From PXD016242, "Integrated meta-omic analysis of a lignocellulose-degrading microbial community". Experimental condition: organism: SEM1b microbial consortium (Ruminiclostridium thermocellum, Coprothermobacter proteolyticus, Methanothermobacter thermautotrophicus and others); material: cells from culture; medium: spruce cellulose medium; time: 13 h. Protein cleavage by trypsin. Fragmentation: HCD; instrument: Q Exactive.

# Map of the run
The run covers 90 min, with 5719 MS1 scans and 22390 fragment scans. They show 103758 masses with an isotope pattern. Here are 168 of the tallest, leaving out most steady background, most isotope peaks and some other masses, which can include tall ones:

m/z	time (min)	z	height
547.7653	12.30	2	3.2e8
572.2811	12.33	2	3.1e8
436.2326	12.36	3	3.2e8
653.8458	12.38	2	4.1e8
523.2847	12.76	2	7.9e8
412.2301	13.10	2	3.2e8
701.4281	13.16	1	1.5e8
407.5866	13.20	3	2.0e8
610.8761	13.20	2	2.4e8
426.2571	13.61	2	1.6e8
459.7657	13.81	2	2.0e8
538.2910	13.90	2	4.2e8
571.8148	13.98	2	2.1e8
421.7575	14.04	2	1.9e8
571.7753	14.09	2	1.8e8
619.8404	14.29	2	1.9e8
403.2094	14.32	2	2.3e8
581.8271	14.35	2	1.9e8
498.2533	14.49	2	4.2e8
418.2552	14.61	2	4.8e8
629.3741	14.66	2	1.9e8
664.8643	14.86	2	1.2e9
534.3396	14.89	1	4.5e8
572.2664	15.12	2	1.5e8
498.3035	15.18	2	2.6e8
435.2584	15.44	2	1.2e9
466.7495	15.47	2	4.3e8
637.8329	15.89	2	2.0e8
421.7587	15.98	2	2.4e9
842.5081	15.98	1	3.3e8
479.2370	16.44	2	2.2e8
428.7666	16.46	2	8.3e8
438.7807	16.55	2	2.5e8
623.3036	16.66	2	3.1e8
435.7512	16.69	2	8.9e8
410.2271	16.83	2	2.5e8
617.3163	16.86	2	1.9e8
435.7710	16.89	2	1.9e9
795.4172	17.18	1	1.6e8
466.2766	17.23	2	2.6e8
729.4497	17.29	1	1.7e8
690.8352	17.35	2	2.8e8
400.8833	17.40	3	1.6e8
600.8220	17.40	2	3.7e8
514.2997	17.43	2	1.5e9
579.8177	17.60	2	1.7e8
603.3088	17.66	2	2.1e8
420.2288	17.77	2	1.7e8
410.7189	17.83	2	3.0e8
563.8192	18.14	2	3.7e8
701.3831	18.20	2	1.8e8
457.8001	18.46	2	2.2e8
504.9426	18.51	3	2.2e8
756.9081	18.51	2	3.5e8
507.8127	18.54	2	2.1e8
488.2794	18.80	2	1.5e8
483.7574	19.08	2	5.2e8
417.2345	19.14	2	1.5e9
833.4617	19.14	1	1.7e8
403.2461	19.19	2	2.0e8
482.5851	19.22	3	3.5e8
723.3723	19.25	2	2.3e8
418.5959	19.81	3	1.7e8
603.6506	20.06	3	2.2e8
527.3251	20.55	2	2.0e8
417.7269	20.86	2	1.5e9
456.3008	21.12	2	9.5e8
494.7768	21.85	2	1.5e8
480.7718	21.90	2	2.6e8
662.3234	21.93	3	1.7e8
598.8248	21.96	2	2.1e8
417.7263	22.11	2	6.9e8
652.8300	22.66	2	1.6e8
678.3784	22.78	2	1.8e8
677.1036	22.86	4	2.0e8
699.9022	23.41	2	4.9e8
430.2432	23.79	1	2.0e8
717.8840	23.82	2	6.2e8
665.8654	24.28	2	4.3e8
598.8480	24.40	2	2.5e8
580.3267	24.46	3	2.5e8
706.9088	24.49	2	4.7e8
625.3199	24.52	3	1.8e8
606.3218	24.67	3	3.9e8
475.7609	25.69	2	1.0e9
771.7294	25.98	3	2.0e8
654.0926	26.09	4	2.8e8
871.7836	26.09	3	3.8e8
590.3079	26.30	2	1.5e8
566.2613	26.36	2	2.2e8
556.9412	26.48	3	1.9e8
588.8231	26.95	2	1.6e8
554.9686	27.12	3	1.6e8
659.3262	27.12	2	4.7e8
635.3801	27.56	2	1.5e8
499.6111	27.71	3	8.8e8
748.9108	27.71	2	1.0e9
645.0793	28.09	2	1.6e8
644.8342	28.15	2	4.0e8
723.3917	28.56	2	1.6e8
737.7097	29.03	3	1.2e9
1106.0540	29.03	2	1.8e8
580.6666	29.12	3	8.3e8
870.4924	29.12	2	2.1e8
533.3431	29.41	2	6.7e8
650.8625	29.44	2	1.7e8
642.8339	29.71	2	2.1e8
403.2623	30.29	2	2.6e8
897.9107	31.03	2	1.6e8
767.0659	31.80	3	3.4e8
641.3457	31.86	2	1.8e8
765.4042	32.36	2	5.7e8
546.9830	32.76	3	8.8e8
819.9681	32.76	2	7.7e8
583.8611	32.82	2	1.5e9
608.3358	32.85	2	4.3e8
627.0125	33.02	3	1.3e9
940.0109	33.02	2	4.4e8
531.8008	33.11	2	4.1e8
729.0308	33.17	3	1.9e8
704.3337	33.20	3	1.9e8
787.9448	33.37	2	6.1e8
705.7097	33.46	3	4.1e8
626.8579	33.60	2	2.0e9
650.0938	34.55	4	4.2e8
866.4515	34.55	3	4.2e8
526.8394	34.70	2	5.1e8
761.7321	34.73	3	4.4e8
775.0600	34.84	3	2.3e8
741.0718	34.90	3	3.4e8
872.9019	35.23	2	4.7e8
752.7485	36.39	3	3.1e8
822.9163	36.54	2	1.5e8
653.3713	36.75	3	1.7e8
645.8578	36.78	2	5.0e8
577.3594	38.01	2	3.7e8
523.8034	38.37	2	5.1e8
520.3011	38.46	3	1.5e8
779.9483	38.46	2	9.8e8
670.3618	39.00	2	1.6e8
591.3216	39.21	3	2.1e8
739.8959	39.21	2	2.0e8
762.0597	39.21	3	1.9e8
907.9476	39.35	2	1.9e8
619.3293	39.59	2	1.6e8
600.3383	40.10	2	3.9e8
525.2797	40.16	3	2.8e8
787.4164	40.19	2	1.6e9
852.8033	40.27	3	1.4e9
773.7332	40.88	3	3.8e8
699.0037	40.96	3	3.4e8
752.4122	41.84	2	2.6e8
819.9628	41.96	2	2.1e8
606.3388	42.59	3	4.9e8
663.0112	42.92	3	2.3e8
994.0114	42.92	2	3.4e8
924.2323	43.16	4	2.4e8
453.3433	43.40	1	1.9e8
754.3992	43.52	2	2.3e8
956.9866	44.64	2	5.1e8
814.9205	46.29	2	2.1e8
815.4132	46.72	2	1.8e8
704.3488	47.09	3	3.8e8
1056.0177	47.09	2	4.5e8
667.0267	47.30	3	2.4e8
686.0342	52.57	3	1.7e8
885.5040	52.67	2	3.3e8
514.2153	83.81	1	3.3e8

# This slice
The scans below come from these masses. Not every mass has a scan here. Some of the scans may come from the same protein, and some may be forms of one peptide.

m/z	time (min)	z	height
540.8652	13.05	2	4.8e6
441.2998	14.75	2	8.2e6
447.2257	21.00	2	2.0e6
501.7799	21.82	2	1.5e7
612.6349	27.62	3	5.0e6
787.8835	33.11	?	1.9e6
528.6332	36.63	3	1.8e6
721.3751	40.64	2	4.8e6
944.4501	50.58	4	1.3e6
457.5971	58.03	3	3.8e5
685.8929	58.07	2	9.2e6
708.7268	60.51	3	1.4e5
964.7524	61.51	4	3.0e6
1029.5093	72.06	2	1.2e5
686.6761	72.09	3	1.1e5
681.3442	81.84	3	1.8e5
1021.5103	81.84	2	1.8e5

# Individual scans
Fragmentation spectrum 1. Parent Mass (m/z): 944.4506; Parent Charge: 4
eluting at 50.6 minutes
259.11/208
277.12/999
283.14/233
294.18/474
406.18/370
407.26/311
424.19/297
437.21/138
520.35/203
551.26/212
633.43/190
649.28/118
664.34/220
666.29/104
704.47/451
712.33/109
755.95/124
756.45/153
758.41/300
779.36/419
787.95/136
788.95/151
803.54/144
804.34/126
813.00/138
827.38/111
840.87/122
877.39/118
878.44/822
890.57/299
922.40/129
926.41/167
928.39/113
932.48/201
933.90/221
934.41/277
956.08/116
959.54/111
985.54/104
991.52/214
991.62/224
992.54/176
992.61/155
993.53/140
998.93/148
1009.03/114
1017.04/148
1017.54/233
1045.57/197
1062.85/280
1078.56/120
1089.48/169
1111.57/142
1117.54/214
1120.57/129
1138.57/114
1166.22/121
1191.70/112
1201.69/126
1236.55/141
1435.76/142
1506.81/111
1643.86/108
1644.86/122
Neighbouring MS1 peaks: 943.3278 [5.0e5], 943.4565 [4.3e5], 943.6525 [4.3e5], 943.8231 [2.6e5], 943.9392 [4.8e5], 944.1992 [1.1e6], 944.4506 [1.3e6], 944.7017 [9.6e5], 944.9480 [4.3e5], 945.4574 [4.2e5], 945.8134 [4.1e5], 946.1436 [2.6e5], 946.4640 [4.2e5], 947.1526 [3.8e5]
Top candidate: EFFYPVDREDSMETHFVHADEAETSVALLLFK picked at isotope +2 - 90%
Source protein: Putative creatinine amidohydrolase (Cst_c10320, L7VIX2, Thermoclostridium stercorarium)
Assignments: 294.18 -> y2 +FK, 407.26 -> y3 +L, 520.35 -> y4 +L, 633.43 -> y5 +L, 704.47 -> y6 +A, 803.54 -> y7 +V, 890.57 -> y8 +S, 991.62 -> y9 +T, 1191.70 -> y11 +AE, 1435.76 -> y13 +DE, 1506.81 -> y14 +A, 1643.86 -> y15 +H, 1062.85 -> y28^3, 1166.22 -> y30^3 +FY, 277.12 -> b2 +EF, 424.19 -> b3 +F, 1120.57 -> y20-NH3^2, 259.11 -> b2-H2O, 406.18 -> b3-H2O, 666.29 -> b5-H2O, 712.33 -> internal PVDRED, 1644.86 -> y15 M+1

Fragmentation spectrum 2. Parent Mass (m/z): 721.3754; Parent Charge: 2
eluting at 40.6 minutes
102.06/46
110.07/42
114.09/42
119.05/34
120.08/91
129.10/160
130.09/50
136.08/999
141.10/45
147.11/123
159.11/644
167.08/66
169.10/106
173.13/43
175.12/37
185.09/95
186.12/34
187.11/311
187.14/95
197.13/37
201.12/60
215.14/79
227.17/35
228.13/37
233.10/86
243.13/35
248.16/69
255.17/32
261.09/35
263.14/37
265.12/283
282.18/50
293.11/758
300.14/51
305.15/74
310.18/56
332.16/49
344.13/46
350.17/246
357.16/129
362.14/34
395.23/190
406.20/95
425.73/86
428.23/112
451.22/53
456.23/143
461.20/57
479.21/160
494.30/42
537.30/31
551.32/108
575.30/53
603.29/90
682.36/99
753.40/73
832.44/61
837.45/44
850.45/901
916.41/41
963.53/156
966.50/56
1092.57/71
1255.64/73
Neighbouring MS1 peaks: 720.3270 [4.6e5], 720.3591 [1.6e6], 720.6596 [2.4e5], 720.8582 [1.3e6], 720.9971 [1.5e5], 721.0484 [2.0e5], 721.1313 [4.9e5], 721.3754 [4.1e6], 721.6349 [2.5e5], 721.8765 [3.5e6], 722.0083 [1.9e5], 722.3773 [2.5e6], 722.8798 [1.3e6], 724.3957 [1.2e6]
Top candidate: SVYELPAMGVFTK - 99%
Source protein: Putative creatinine amidohydrolase (Cst_c10320, L7VIX2, Thermoclostridium stercorarium)
Assignments: 147.11 -> y1 +K, 248.16 -> y2 +T, 395.23 -> y3 +F, 494.30 -> y4 +V, 551.32 -> y5 +G, 682.36 -> y6 +M, 753.40 -> y7 +A, 850.45 -> y8 +P, 425.73 -> y8^2, 963.53 -> y9 +L, 1092.57 -> y10 +E, 1255.64 -> y11 +Y, 187.11 -> b2 +SV, 350.17 -> b3 +Y, 479.21 -> b4 +E, 129.10 -> y1-H2O, 130.09 -> y1-NH3, 832.44 -> y8-H2O, 169.10 -> b2-H2O, 332.16 -> b3-H2O, 461.20 -> b4-H2O, 159.11 -> a2, 451.22 -> a4, 215.14 -> internal EL-CO, 243.13 -> internal EL, 263.14 -> internal VY, 265.12 -> internal YE-CO, 282.18 -> internal LPA, 293.11 -> internal YE, 300.14 -> internal PAM, 357.16 -> internal PAMG, 406.20 -> internal YEL, 456.23 -> internal PAMGV, 603.29 -> internal PAMGVF, 102.06 -> immonium E, 120.08 -> immonium F, 136.08 -> immonium Y

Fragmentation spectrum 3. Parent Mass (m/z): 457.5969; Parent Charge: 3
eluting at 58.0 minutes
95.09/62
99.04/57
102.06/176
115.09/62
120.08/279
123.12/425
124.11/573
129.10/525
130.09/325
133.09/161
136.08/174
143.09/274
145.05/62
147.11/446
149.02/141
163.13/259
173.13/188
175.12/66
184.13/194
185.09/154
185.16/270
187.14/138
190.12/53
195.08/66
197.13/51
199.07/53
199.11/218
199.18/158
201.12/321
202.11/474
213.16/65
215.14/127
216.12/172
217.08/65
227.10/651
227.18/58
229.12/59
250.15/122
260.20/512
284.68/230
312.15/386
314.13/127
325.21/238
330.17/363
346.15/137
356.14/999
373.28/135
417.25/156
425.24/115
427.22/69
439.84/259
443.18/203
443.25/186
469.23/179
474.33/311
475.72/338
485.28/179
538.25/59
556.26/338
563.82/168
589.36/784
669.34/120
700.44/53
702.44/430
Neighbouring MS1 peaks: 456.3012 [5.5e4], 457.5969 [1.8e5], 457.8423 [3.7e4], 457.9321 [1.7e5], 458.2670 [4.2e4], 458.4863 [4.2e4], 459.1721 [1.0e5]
Top candidate: ISPEEIIDTIIK - 99%
Source protein: ATPase associated with various cellular activities AAA_3 (Cthe_1054, A3DEA7, Acetivibrio thermocellus)
Assignments: 147.11 -> y1 +K, 260.20 -> y2 +I, 373.28 -> y3 +I, 187.14 -> y3^2, 474.33 -> y4 +T, 589.36 -> y5 +D, 702.44 -> y6 +I, 201.12 -> b2 +IS, 427.22 -> b4 +PE, 556.26 -> b5 +E, 669.34 -> b6 +I, 129.10 -> y1-H2O, 130.09 -> y1-NH3, 538.25 -> b5-H2O, 173.13 -> a2, 312.15 -> internal IDT-H2O, 314.13 -> internal SPE, 330.17 -> internal IDT, 356.14 -> internal PEE, 443.18 -> internal SPEE, 443.25 -> internal IIDT, 469.23 -> internal PEEI, 102.06 -> immonium E

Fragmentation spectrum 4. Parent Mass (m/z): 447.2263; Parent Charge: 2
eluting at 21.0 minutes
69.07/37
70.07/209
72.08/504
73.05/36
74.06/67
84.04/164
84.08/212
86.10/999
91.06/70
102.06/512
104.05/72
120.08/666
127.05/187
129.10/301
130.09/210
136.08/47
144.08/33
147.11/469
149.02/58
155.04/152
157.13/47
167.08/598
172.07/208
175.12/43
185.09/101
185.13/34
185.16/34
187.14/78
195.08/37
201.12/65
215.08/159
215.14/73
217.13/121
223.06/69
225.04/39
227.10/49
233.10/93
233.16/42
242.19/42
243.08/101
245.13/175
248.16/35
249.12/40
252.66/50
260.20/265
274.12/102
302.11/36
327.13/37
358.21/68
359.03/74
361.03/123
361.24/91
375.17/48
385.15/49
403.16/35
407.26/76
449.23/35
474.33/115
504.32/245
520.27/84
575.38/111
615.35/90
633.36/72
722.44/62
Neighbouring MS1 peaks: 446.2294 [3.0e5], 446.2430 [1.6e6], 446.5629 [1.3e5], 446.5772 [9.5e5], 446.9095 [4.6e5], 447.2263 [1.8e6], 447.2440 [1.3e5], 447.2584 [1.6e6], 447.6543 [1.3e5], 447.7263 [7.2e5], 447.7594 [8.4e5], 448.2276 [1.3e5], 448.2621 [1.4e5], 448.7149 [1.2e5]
Top candidate: EMEPFLK - 99%
Source protein: Putative creatinine amidohydrolase (Cst_c10320, L7VIX2, Thermoclostridium stercorarium)
Assignments: 147.11 -> y1 +K, 260.20 -> y2 +L, 407.26 -> y3 +F, 504.32 -> y4 +P, 252.66 -> y4^2, 633.36 -> y5 +E, 129.10 -> y1-H2O, 130.09 -> y1-NH3, 242.19 -> y2-H2O, 615.35 -> y5-H2O, 243.08 -> b2-H2O, 102.06 -> a1, 233.10 -> a2, 217.13 -> internal PF-CO, 227.10 -> internal EP, 245.13 -> internal PF, 358.21 -> internal PFL, 70.07 -> immonium P, 84.04 -> immonium E-H2O, 84.08 -> immonium K-NH3, 86.10 -> immonium L/I, 104.05 -> immonium M, 120.08 -> immonium F

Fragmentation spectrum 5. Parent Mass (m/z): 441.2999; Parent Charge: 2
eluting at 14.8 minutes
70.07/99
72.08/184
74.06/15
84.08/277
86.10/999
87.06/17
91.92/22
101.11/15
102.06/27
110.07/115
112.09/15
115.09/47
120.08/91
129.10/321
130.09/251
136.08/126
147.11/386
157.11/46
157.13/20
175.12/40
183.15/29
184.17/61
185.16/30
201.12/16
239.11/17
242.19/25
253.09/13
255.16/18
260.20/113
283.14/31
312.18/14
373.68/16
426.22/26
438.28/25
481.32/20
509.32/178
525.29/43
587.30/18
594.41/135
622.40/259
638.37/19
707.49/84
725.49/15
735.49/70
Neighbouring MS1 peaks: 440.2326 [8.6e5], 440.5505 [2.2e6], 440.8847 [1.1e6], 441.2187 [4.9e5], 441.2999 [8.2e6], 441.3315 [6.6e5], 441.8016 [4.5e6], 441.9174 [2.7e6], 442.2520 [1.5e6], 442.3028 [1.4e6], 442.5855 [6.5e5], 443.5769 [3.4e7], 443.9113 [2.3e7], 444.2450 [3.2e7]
Top candidate: RPIAAILK - 98%
Source protein: Putative creatinine amidohydrolase (Cst_c10320, L7VIX2, Thermoclostridium stercorarium)
Assignments: 147.11 -> y1 +K, 260.20 -> y2 +L, 725.49 -> y7, 438.28 -> b4, 509.32 -> b5 +A, 255.16 -> b5^2, 622.40 -> b6 +I, 735.49 -> b7 +L, 129.10 -> y1-H2O, 130.09 -> y1-NH3, 242.19 -> y2-H2O, 481.32 -> a5, 594.41 -> a6, 707.49 -> a7, 70.07 -> immonium P, 84.08 -> immonium K-NH3, 86.10 -> immonium L/I, 101.11 -> immonium K, 112.09 -> immonium R-NH3
Apparently also in the isolation window: KDLTEVLVNHR [z=3] - 175.12 -> y1, 312.18 -> y2, 426.22 -> y3, 525.29 -> y4, 587.30 -> b5, 638.37 -> y5

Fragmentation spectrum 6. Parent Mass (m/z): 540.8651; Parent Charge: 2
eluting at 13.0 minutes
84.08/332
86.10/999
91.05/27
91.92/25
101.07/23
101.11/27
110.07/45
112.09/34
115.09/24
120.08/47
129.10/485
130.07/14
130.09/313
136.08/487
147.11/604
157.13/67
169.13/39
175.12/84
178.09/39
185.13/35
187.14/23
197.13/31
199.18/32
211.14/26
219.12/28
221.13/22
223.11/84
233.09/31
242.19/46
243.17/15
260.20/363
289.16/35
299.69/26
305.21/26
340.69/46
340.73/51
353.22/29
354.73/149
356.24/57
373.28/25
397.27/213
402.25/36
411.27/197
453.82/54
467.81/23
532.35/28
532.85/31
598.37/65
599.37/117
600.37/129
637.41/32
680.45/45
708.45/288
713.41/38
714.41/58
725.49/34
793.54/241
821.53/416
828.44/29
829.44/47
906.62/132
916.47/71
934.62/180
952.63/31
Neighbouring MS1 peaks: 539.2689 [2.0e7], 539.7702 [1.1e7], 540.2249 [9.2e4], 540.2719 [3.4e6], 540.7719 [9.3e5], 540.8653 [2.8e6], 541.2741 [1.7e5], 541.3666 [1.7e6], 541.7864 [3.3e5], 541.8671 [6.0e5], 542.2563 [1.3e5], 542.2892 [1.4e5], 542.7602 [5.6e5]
Relative to scan 5, the neutral mass is about 199.13 Da heavier. Shared peaks include that scan's y1, y2 and y7. Shifted by that mass, divided by the ion's charge: scan 5's b4 to 637.41 (b6 here), b5 to 708.45 (b7 here), b5^2 to 354.73 (b7^2 here), b6 to 821.53 (b8 here), b7 to 934.62 (b9 here).
Top candidate: AKRPIAAILK - 99%
Source protein: Putative creatinine amidohydrolase (Cst_c10320, L7VIX2, Thermoclostridium stercorarium)
Assignments: 147.11 -> y1 +K, 260.20 -> y2 +L, 373.28 -> y3 +I, 725.49 -> y7, 356.24 -> b3 +AKR, 637.41 -> b6 +PIA, 708.45 -> b7 +A, 354.73 -> b7^2, 821.53 -> b8 +I, 411.27 -> b8^2, 934.62 -> b9 +L, 467.81 -> b9^2, 129.10 -> y1-H2O, 130.09 -> y1-NH3, 242.19 -> y2-H2O, 243.17 -> y2-NH3, 680.45 -> a7, 793.54 -> a8, 906.62 -> a9, 532.35 -> precursor-NH3^2, 157.13 -> internal IA-CO, 185.13 -> internal IA, 211.14 -> internal PI, 353.22 -> internal PIAA, 84.08 -> immonium K-NH3, 86.10 -> immonium L/I, 101.11 -> immonium K, 112.09 -> immonium R-NH3, 532.85 -> precursor-NH3^2 M+1

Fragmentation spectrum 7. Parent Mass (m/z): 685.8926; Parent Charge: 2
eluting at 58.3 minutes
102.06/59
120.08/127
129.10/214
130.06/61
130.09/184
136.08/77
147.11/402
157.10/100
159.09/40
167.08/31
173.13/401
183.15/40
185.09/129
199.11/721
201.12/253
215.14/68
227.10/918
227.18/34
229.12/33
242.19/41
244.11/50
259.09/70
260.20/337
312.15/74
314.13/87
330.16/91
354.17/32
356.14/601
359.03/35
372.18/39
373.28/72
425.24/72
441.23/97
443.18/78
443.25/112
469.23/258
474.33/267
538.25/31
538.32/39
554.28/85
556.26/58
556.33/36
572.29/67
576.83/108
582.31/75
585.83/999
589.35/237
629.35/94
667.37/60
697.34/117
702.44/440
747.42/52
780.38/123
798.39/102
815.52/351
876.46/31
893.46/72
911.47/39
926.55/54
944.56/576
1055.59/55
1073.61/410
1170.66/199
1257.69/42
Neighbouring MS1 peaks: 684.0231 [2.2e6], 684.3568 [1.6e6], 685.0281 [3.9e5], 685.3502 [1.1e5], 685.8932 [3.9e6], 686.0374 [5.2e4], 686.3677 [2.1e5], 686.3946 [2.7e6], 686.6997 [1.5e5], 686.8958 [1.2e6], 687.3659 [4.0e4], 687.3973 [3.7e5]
The same neutral mass as scan 3, at another charge and at about the same time. Recurring here: that scan's b2, b5, y1, y2, y3, y4, y5 and y6.
Top candidate: ISPEEIIDTIIK - 99%
Source protein: ATPase associated with various cellular activities AAA_3 (Cthe_1054, A3DEA7, Acetivibrio thermocellus)
Assignments: 147.11 -> y1 +K, 260.20 -> y2 +I, 373.28 -> y3 +I, 474.33 -> y4 +T, 589.35 -> y5 +D, 702.44 -> y6 +I, 815.52 -> y7 +I, 944.56 -> y8 +E, 1073.61 -> y9 +E, 1170.66 -> y10 +P, 585.83 -> y10^2, 1257.69 -> y11 +S, 629.35 -> y11^2, 201.12 -> b2 +IS, 556.26 -> b5 +PEE, 129.10 -> y1-H2O, 130.09 -> y1-NH3, 242.19 -> y2-H2O, 926.55 -> y8-H2O, 1055.59 -> y9-H2O, 576.83 -> y10-H2O^2, 538.25 -> b5-H2O, 173.13 -> a2, 157.10 -> internal SP-CO, 167.08 -> internal SP-H2O, 185.09 -> internal SP, 199.11 -> internal PE-CO, 215.14 -> internal TI, 227.10 -> internal PE, 227.18 -> internal II, 229.12 -> internal ID, 259.09 -> internal EE, 312.15 -> internal IDT-H2O, 314.13 -> internal SPE, 330.16 -> internal IDT, 354.17 -> internal EEI-H2O, 356.14 -> internal PEE, 372.18 -> internal EEI, 443.18 -> internal SPEE, 443.25 -> internal IIDT, 469.23 -> internal PEEI, 582.31 -> internal PEEII, 697.34 -> internal PEEIID, 102.06 -> immonium E

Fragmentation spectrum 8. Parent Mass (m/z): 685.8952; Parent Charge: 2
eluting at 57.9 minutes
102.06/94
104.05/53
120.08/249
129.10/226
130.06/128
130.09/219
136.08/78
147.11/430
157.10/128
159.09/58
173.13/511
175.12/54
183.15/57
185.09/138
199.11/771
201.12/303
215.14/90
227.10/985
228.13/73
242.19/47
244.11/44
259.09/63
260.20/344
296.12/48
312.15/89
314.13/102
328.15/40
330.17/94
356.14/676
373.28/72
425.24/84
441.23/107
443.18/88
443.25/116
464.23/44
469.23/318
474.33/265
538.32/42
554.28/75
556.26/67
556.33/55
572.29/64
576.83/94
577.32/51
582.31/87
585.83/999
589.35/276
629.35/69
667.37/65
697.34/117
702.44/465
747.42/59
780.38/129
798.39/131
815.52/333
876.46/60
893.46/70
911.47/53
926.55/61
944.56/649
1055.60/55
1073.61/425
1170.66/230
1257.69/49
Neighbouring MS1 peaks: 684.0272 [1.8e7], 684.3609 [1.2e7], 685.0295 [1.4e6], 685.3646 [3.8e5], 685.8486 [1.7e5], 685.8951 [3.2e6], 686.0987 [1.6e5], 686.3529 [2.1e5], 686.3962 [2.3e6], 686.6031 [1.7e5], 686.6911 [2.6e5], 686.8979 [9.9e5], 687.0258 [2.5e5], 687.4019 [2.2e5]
The same precursor as scan 7 and at about the same time. The peaks in common include scan 7's y6, y7, y8, y9, y10, y10^2, y11 and y11^2.
Top candidate: ISPEEIIDTIIK - 99%
Source protein: ATPase associated with various cellular activities AAA_3 (Cthe_1054, A3DEA7, Acetivibrio thermocellus)
Assignments: 147.11 -> y1 +K, 260.20 -> y2 +I, 373.28 -> y3 +I, 474.33 -> y4 +T, 589.35 -> y5 +D, 702.44 -> y6 +I, 815.52 -> y7 +I, 944.56 -> y8 +E, 1073.61 -> y9 +E, 1170.66 -> y10 +P, 585.83 -> y10^2, 1257.69 -> y11 +S, 629.35 -> y11^2, 201.12 -> b2 +IS, 556.26 -> b5 +PEE, 129.10 -> y1-H2O, 130.09 -> y1-NH3, 242.19 -> y2-H2O, 926.55 -> y8-H2O, 1055.60 -> y9-H2O, 576.83 -> y10-H2O^2, 577.32 -> y10-NH3^2, 173.13 -> a2, 157.10 -> internal SP-CO, 185.09 -> internal SP, 199.11 -> internal PE-CO, 215.14 -> internal TI, 227.10 -> internal PE, 259.09 -> internal EE, 296.12 -> internal SPE-H2O, 312.15 -> internal IDT-H2O, 314.13 -> internal SPE, 330.17 -> internal IDT, 356.14 -> internal PEE, 443.18 -> internal SPEE, 443.25 -> internal IIDT, 469.23 -> internal PEEI, 582.31 -> internal PEEII, 697.34 -> internal PEEIID, 102.06 -> immonium E

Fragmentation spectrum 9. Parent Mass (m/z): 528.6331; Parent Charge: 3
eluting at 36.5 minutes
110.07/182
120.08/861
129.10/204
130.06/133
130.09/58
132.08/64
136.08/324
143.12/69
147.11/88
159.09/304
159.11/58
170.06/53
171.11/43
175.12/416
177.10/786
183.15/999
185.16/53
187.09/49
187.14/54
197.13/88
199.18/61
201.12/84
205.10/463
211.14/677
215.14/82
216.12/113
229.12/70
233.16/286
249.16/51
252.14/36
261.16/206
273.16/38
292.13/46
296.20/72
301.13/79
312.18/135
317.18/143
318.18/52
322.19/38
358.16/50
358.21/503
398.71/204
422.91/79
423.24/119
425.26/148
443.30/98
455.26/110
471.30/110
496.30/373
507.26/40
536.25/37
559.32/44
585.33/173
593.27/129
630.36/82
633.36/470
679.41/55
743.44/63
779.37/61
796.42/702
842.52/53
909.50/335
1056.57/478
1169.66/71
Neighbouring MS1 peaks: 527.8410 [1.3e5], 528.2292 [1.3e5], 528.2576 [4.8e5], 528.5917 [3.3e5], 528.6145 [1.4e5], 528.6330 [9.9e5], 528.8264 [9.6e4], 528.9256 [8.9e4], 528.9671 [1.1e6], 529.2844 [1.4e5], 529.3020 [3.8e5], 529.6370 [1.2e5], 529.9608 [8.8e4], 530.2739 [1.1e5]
Top candidate: GFIPIFIYHALHR - 99%
Source protein: NAD(P)-dependent oxidoreductase (DNK57_01645, A0A842YNI1, Methanothermobacter thermautotrophicus)
Assignments: 175.12 -> y1 +R, 312.18 -> y2 +H, 425.26 -> y3 +L, 496.30 -> y4 +A, 633.36 -> y5 +H, 317.18 -> y5^2, 796.42 -> y6 +Y, 398.71 -> y6^2, 909.50 -> y7 +I, 455.26 -> y7^2, 1056.57 -> y8 +F, 1169.66 -> y9 +I, 585.33 -> y9^2, 422.91 -> y10^3 +P, 205.10 -> b2 +GF, 318.18 -> b3 +I, 187.09 -> b2-H2O, 177.10 -> a2, 183.15 -> internal IP-CO, 211.14 -> internal IP, 233.16 -> internal FI-CO, 261.16 -> internal FI, 301.13 -> internal YH, 322.19 -> internal HAL, 358.21 -> internal FIP, 471.30 -> internal FIPI, 110.07 -> immonium H, 120.08 -> immonium F, 136.08 -> immonium Y, 423.24 -> y10^3 M+1

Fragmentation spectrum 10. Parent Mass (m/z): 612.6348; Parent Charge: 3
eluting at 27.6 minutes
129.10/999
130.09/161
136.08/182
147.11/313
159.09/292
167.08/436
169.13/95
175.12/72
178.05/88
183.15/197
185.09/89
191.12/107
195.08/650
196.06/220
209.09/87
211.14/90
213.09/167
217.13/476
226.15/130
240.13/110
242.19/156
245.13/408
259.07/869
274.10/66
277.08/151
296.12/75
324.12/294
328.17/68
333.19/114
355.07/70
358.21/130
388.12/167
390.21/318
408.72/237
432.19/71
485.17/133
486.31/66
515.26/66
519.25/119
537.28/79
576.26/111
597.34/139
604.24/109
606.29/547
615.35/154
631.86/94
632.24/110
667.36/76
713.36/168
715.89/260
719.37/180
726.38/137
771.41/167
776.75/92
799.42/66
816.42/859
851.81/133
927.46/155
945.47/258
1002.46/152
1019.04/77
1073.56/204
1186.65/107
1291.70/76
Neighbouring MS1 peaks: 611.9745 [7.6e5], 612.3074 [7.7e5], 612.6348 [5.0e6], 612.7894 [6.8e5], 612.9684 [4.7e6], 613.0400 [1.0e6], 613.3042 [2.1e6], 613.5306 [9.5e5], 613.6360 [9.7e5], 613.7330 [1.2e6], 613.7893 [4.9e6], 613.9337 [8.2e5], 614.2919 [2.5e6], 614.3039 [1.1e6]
Top candidate: EM[+15.9949]EPFLKEPLSEGWK - 99%
Source protein: Putative creatinine amidohydrolase (Cst_c10320, L7VIX2, Thermoclostridium stercorarium)
Assignments: 147.11 -> y1 +K, 333.19 -> y2 +W, 390.21 -> y3 +G, 519.25 -> y4 +E, 606.29 -> y5 +S, 719.37 -> y6 +L, 816.42 -> y7 +P, 408.72 -> y7^2, 945.47 -> y8 +E, 1073.56 -> y9 +K, 537.28 -> y9^2, 1186.65 -> y10 +L, 667.36 -> y11^2 +F, 715.89 -> y12^2 +P, 277.08 -> b2 +EM[+15.9949], 129.10 -> y1-H2O, 130.09 -> y1-NH3, 927.46 -> y8-H2O, 771.41 -> y13-H2O^2, 213.09 -> b2-CH4SO, 259.07 -> b2-H2O, 388.12 -> b3-H2O, 485.17 -> b4-H2O, 632.24 -> b5-H2O, 1002.46 -> b8-H2O, 183.15 -> internal PL-CO, 211.14 -> internal PL, 217.13 -> internal PF-CO, 242.19 -> internal LK, 245.13 -> internal PF, 274.10 -> internal SEG, 358.21 -> internal PFL, 486.31 -> internal PFLK, 615.35 -> internal PFLKE, 159.09 -> immonium W

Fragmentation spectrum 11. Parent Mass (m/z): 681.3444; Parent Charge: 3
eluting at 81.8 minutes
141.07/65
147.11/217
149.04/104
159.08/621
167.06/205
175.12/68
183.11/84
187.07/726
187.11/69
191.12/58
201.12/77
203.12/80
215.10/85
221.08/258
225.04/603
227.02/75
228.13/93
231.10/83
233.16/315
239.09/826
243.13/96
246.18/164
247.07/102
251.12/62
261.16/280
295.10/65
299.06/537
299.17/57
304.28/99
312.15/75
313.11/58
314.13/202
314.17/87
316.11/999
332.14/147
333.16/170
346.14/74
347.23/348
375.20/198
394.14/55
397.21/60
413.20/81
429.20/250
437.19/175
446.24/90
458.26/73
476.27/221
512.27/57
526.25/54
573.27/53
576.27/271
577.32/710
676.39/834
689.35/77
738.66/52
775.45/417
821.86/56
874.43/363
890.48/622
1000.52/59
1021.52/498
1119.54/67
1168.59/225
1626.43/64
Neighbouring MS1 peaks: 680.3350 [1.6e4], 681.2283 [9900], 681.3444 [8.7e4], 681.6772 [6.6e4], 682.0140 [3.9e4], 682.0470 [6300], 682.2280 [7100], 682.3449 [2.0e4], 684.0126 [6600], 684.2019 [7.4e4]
Top candidate: DAELFLNAFMDVVTETVK - 99%
Source protein: DNA-binding protein HU (hup, B5Y7J1, Coprothermobacter proteolyticus)
Assignments: 147.11 -> y1 +K, 246.18 -> y2 +V, 347.23 -> y3 +T, 476.27 -> y4 +E, 577.32 -> y5 +T, 676.39 -> y6 +V, 775.45 -> y7 +V, 890.48 -> y8 +D, 1021.52 -> y9 +M, 1168.59 -> y10 +F, 187.07 -> b2 +DA, 316.11 -> b3 +E, 429.20 -> b4 +L, 576.27 -> b5 +F, 689.35 -> b6 +L, 874.43 -> b8 +NA, 458.26 -> y4-H2O, 159.08 -> a2, 183.11 -> internal VT-H2O, 187.11 -> internal DV-CO, 201.12 -> internal VT, 215.10 -> internal DV, 228.13 -> internal LN, 231.10 -> internal TE, 233.16 -> internal LF-CO, 243.13 -> internal EL, 247.07 -> internal MD, 261.16 -> internal LF, 299.17 -> internal LNA, 314.13 -> internal TET-H2O, 314.17 -> internal AEL, 332.14 -> internal TET, 333.16 -> internal NAF, 346.14 -> internal MDV, 375.20 -> internal FLN, 394.14 -> internal FMD, 446.24 -> internal FLNA

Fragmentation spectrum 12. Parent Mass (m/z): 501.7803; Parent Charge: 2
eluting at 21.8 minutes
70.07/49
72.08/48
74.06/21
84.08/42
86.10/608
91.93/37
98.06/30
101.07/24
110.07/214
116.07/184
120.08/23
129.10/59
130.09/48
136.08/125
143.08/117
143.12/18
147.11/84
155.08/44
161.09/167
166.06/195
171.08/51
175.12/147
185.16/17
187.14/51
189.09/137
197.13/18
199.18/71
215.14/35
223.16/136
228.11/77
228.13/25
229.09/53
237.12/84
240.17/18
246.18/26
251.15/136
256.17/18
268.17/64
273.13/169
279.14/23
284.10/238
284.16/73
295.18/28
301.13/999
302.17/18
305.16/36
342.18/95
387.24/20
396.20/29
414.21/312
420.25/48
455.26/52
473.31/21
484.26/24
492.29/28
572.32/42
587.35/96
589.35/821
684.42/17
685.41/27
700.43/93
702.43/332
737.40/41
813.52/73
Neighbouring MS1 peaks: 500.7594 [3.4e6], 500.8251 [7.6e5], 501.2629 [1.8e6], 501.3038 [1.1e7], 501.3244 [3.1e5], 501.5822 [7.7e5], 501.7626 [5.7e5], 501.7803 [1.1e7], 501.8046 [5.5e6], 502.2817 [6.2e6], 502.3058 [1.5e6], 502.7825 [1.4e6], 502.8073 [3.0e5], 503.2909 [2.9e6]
Top candidate: YHLPGIFR - 98%
Source protein: Putative creatinine amidohydrolase (Cst_c10320, L7VIX2, Thermoclostridium stercorarium)
Assignments: 175.12 -> y1 +R, 492.29 -> y4 +GIF, 589.35 -> y5 +P, 295.18 -> y5^2, 702.43 -> y6 +L, 420.25 -> y7^2 +H, 301.13 -> b2 +YH, 414.21 -> b3 +L, 305.16 -> y2-NH3, 572.32 -> y5-NH3, 685.41 -> y6-NH3, 396.20 -> b3-H2O, 273.13 -> a2, 155.08 -> internal PG, 223.16 -> internal HL-CO, 251.15 -> internal HL, 268.17 -> internal LPG, 70.07 -> immonium P, 86.10 -> immonium L/I, 110.07 -> immonium H, 120.08 -> immonium F, 136.08 -> immonium Y
Apparently also in the isolation window: STLINNLVK [z=2] - 147.11 -> y1, 189.09 -> b2, 246.18 -> y2, 302.17 -> b3, 473.31 -> y4, 587.35 -> y5, 700.43 -> y6, 813.52 -> y7

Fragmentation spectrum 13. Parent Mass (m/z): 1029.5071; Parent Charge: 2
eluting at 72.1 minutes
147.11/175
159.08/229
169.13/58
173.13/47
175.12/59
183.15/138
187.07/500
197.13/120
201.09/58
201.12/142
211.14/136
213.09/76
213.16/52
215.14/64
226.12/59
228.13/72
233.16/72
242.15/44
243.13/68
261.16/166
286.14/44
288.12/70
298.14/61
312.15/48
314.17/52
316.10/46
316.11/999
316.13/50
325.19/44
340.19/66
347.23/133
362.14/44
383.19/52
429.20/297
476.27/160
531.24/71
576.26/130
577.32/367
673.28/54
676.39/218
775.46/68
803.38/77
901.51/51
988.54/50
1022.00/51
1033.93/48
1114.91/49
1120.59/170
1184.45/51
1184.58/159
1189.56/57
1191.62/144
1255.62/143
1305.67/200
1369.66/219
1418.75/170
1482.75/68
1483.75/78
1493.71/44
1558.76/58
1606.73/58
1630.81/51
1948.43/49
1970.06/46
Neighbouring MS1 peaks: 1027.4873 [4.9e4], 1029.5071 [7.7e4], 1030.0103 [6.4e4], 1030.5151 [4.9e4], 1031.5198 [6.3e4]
Against scan 11, this peptide measures about 15.99 Da heavier. The peaks in common include that scan's b4, b5, y1, y3, y4, y5, y6 and y7. Shifted by that mass: scan 11's y10 to 1184.58.
Top candidate: DAELFLNAFM[+15.9949]DVVTETVK - 99%
Source protein: DNA-binding protein HU (hup, B5Y7J1, Coprothermobacter proteolyticus)
Assignments: 147.11 -> y1 +K, 347.23 -> y3 +TV, 476.27 -> y4 +E, 577.32 -> y5 +T, 676.39 -> y6 +V, 775.46 -> y7 +V, 1184.58 -> y10 +FM[+15.9949]D, 1255.62 -> y11 +A, 1369.66 -> y12 +N, 1482.75 -> y13 +L, 187.07 -> b2 +DA, 316.11 -> b3 +E, 429.20 -> b4 +L, 576.26 -> b5 +F, 1120.59 -> y10-CH4SO, 1191.62 -> y11-CH4SO, 1305.67 -> y12-CH4SO, 1418.75 -> y13-CH4SO, 159.08 -> a2, 288.12 -> a3, 173.13 -> internal VT-CO, 201.09 -> internal AE, 201.12 -> internal VT, 215.14 -> internal EL-CO, 228.13 -> internal LN, 233.16 -> internal LF-CO, 243.13 -> internal EL, 261.16 -> internal LF, 314.17 -> internal AEL, 362.14 -> internal M[+15.9949]DV, 1483.75 -> y13 M+1

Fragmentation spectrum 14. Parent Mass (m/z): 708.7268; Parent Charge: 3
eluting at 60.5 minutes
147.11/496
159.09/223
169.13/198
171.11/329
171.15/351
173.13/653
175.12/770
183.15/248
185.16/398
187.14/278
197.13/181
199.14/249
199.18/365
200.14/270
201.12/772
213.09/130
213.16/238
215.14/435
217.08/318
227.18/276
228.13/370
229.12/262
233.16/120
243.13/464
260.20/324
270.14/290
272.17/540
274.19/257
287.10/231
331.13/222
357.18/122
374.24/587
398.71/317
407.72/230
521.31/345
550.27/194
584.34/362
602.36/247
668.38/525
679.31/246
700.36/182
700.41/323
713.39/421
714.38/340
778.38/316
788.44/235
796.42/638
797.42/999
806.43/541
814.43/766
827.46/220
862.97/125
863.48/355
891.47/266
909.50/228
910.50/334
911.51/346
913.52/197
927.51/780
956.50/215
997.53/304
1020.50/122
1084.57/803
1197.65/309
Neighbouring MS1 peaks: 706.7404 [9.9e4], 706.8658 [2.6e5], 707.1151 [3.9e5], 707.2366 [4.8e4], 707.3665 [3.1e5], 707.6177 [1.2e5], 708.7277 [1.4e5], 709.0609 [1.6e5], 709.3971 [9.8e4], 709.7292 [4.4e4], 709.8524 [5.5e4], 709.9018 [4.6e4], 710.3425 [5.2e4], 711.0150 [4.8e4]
Top candidate: KVEGAVETIISSLEFFNLK - 99%
Source protein: Glutamate--tRNA ligase (gltX, A3DD54, Acetivibrio thermocellus)
Assignments: 147.11 -> y1 +K, 260.20 -> y2 +L, 374.24 -> y3 +N, 521.31 -> y4 +F, 668.38 -> y5 +F, 797.42 -> y6 +E, 910.50 -> y7 +L, 997.53 -> y8 +S, 1084.57 -> y9 +S, 1197.65 -> y10 +I, 584.34 -> b6, 713.39 -> b7 +E, 814.43 -> b8 +T, 407.72 -> b8^2, 927.51 -> b9 +I, 796.42 -> b8-H2O, 398.71 -> b8-H2O^2, 909.50 -> b9-H2O, 228.13 -> internal GAV, 357.18 -> internal VEGA, 911.51 -> y7 M+1

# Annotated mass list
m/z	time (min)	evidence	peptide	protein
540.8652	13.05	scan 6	AKRPIAAILK	Putative creatinine amidohydrolase (L7VIX2)
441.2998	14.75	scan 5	RPIAAILK	Putative creatinine amidohydrolase (L7VIX2)
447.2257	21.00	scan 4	EMEPFLK	Putative creatinine amidohydrolase (L7VIX2)
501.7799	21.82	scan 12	YHLPGIFR	Putative creatinine amidohydrolase (L7VIX2)
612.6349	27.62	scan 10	EM[+15.9949]EPFLKEPLSEGWK	Putative creatinine amidohydrolase (L7VIX2)
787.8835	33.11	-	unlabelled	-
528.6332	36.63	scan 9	GFIPIFIYHALHR	NAD(P)-dependent oxidoreductase (A0A842YNI1)
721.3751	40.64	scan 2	SVYELPAMGVFTK	Putative creatinine amidohydrolase (L7VIX2)
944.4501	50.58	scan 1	EFFYPVDREDSMETHFVHADEAETSVALLLFK picked at isotope +2	Putative creatinine amidohydrolase (L7VIX2)
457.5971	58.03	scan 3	ISPEEIIDTIIK	ATPase associated with various cellular activities AAA_3 (A3DEA7)
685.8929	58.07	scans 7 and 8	ISPEEIIDTIIK	ATPase associated with various cellular activities AAA_3 (A3DEA7)
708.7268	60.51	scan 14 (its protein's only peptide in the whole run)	KVEGAVETIISSLEFFNLK	gltX (rests on one peptide)
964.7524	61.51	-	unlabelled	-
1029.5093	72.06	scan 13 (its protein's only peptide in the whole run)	DAELFLNAFM[+15.9949]DVVTETVK	hup (rests on one peptide)
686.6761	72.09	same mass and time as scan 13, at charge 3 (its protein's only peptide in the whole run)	DAELFLNAFM[+15.9949]DVVTETVK	hup (rests on one peptide)
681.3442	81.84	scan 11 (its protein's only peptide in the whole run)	DAELFLNAFMDVVTETVK	hup (rests on one peptide)
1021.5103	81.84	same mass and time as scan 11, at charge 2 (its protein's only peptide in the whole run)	DAELFLNAFMDVVTETVK	hup (rests on one peptide)

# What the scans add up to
- Scans 1, 2, 4, 5, 6, 10 and 12: 7 peptides of Putative creatinine amidohydrolase (Cst_c10320, L7VIX2, Thermoclostridium stercorarium). These scans cover residues 191-198, 208-239, 304-313 and 344-371 of its 372 residues.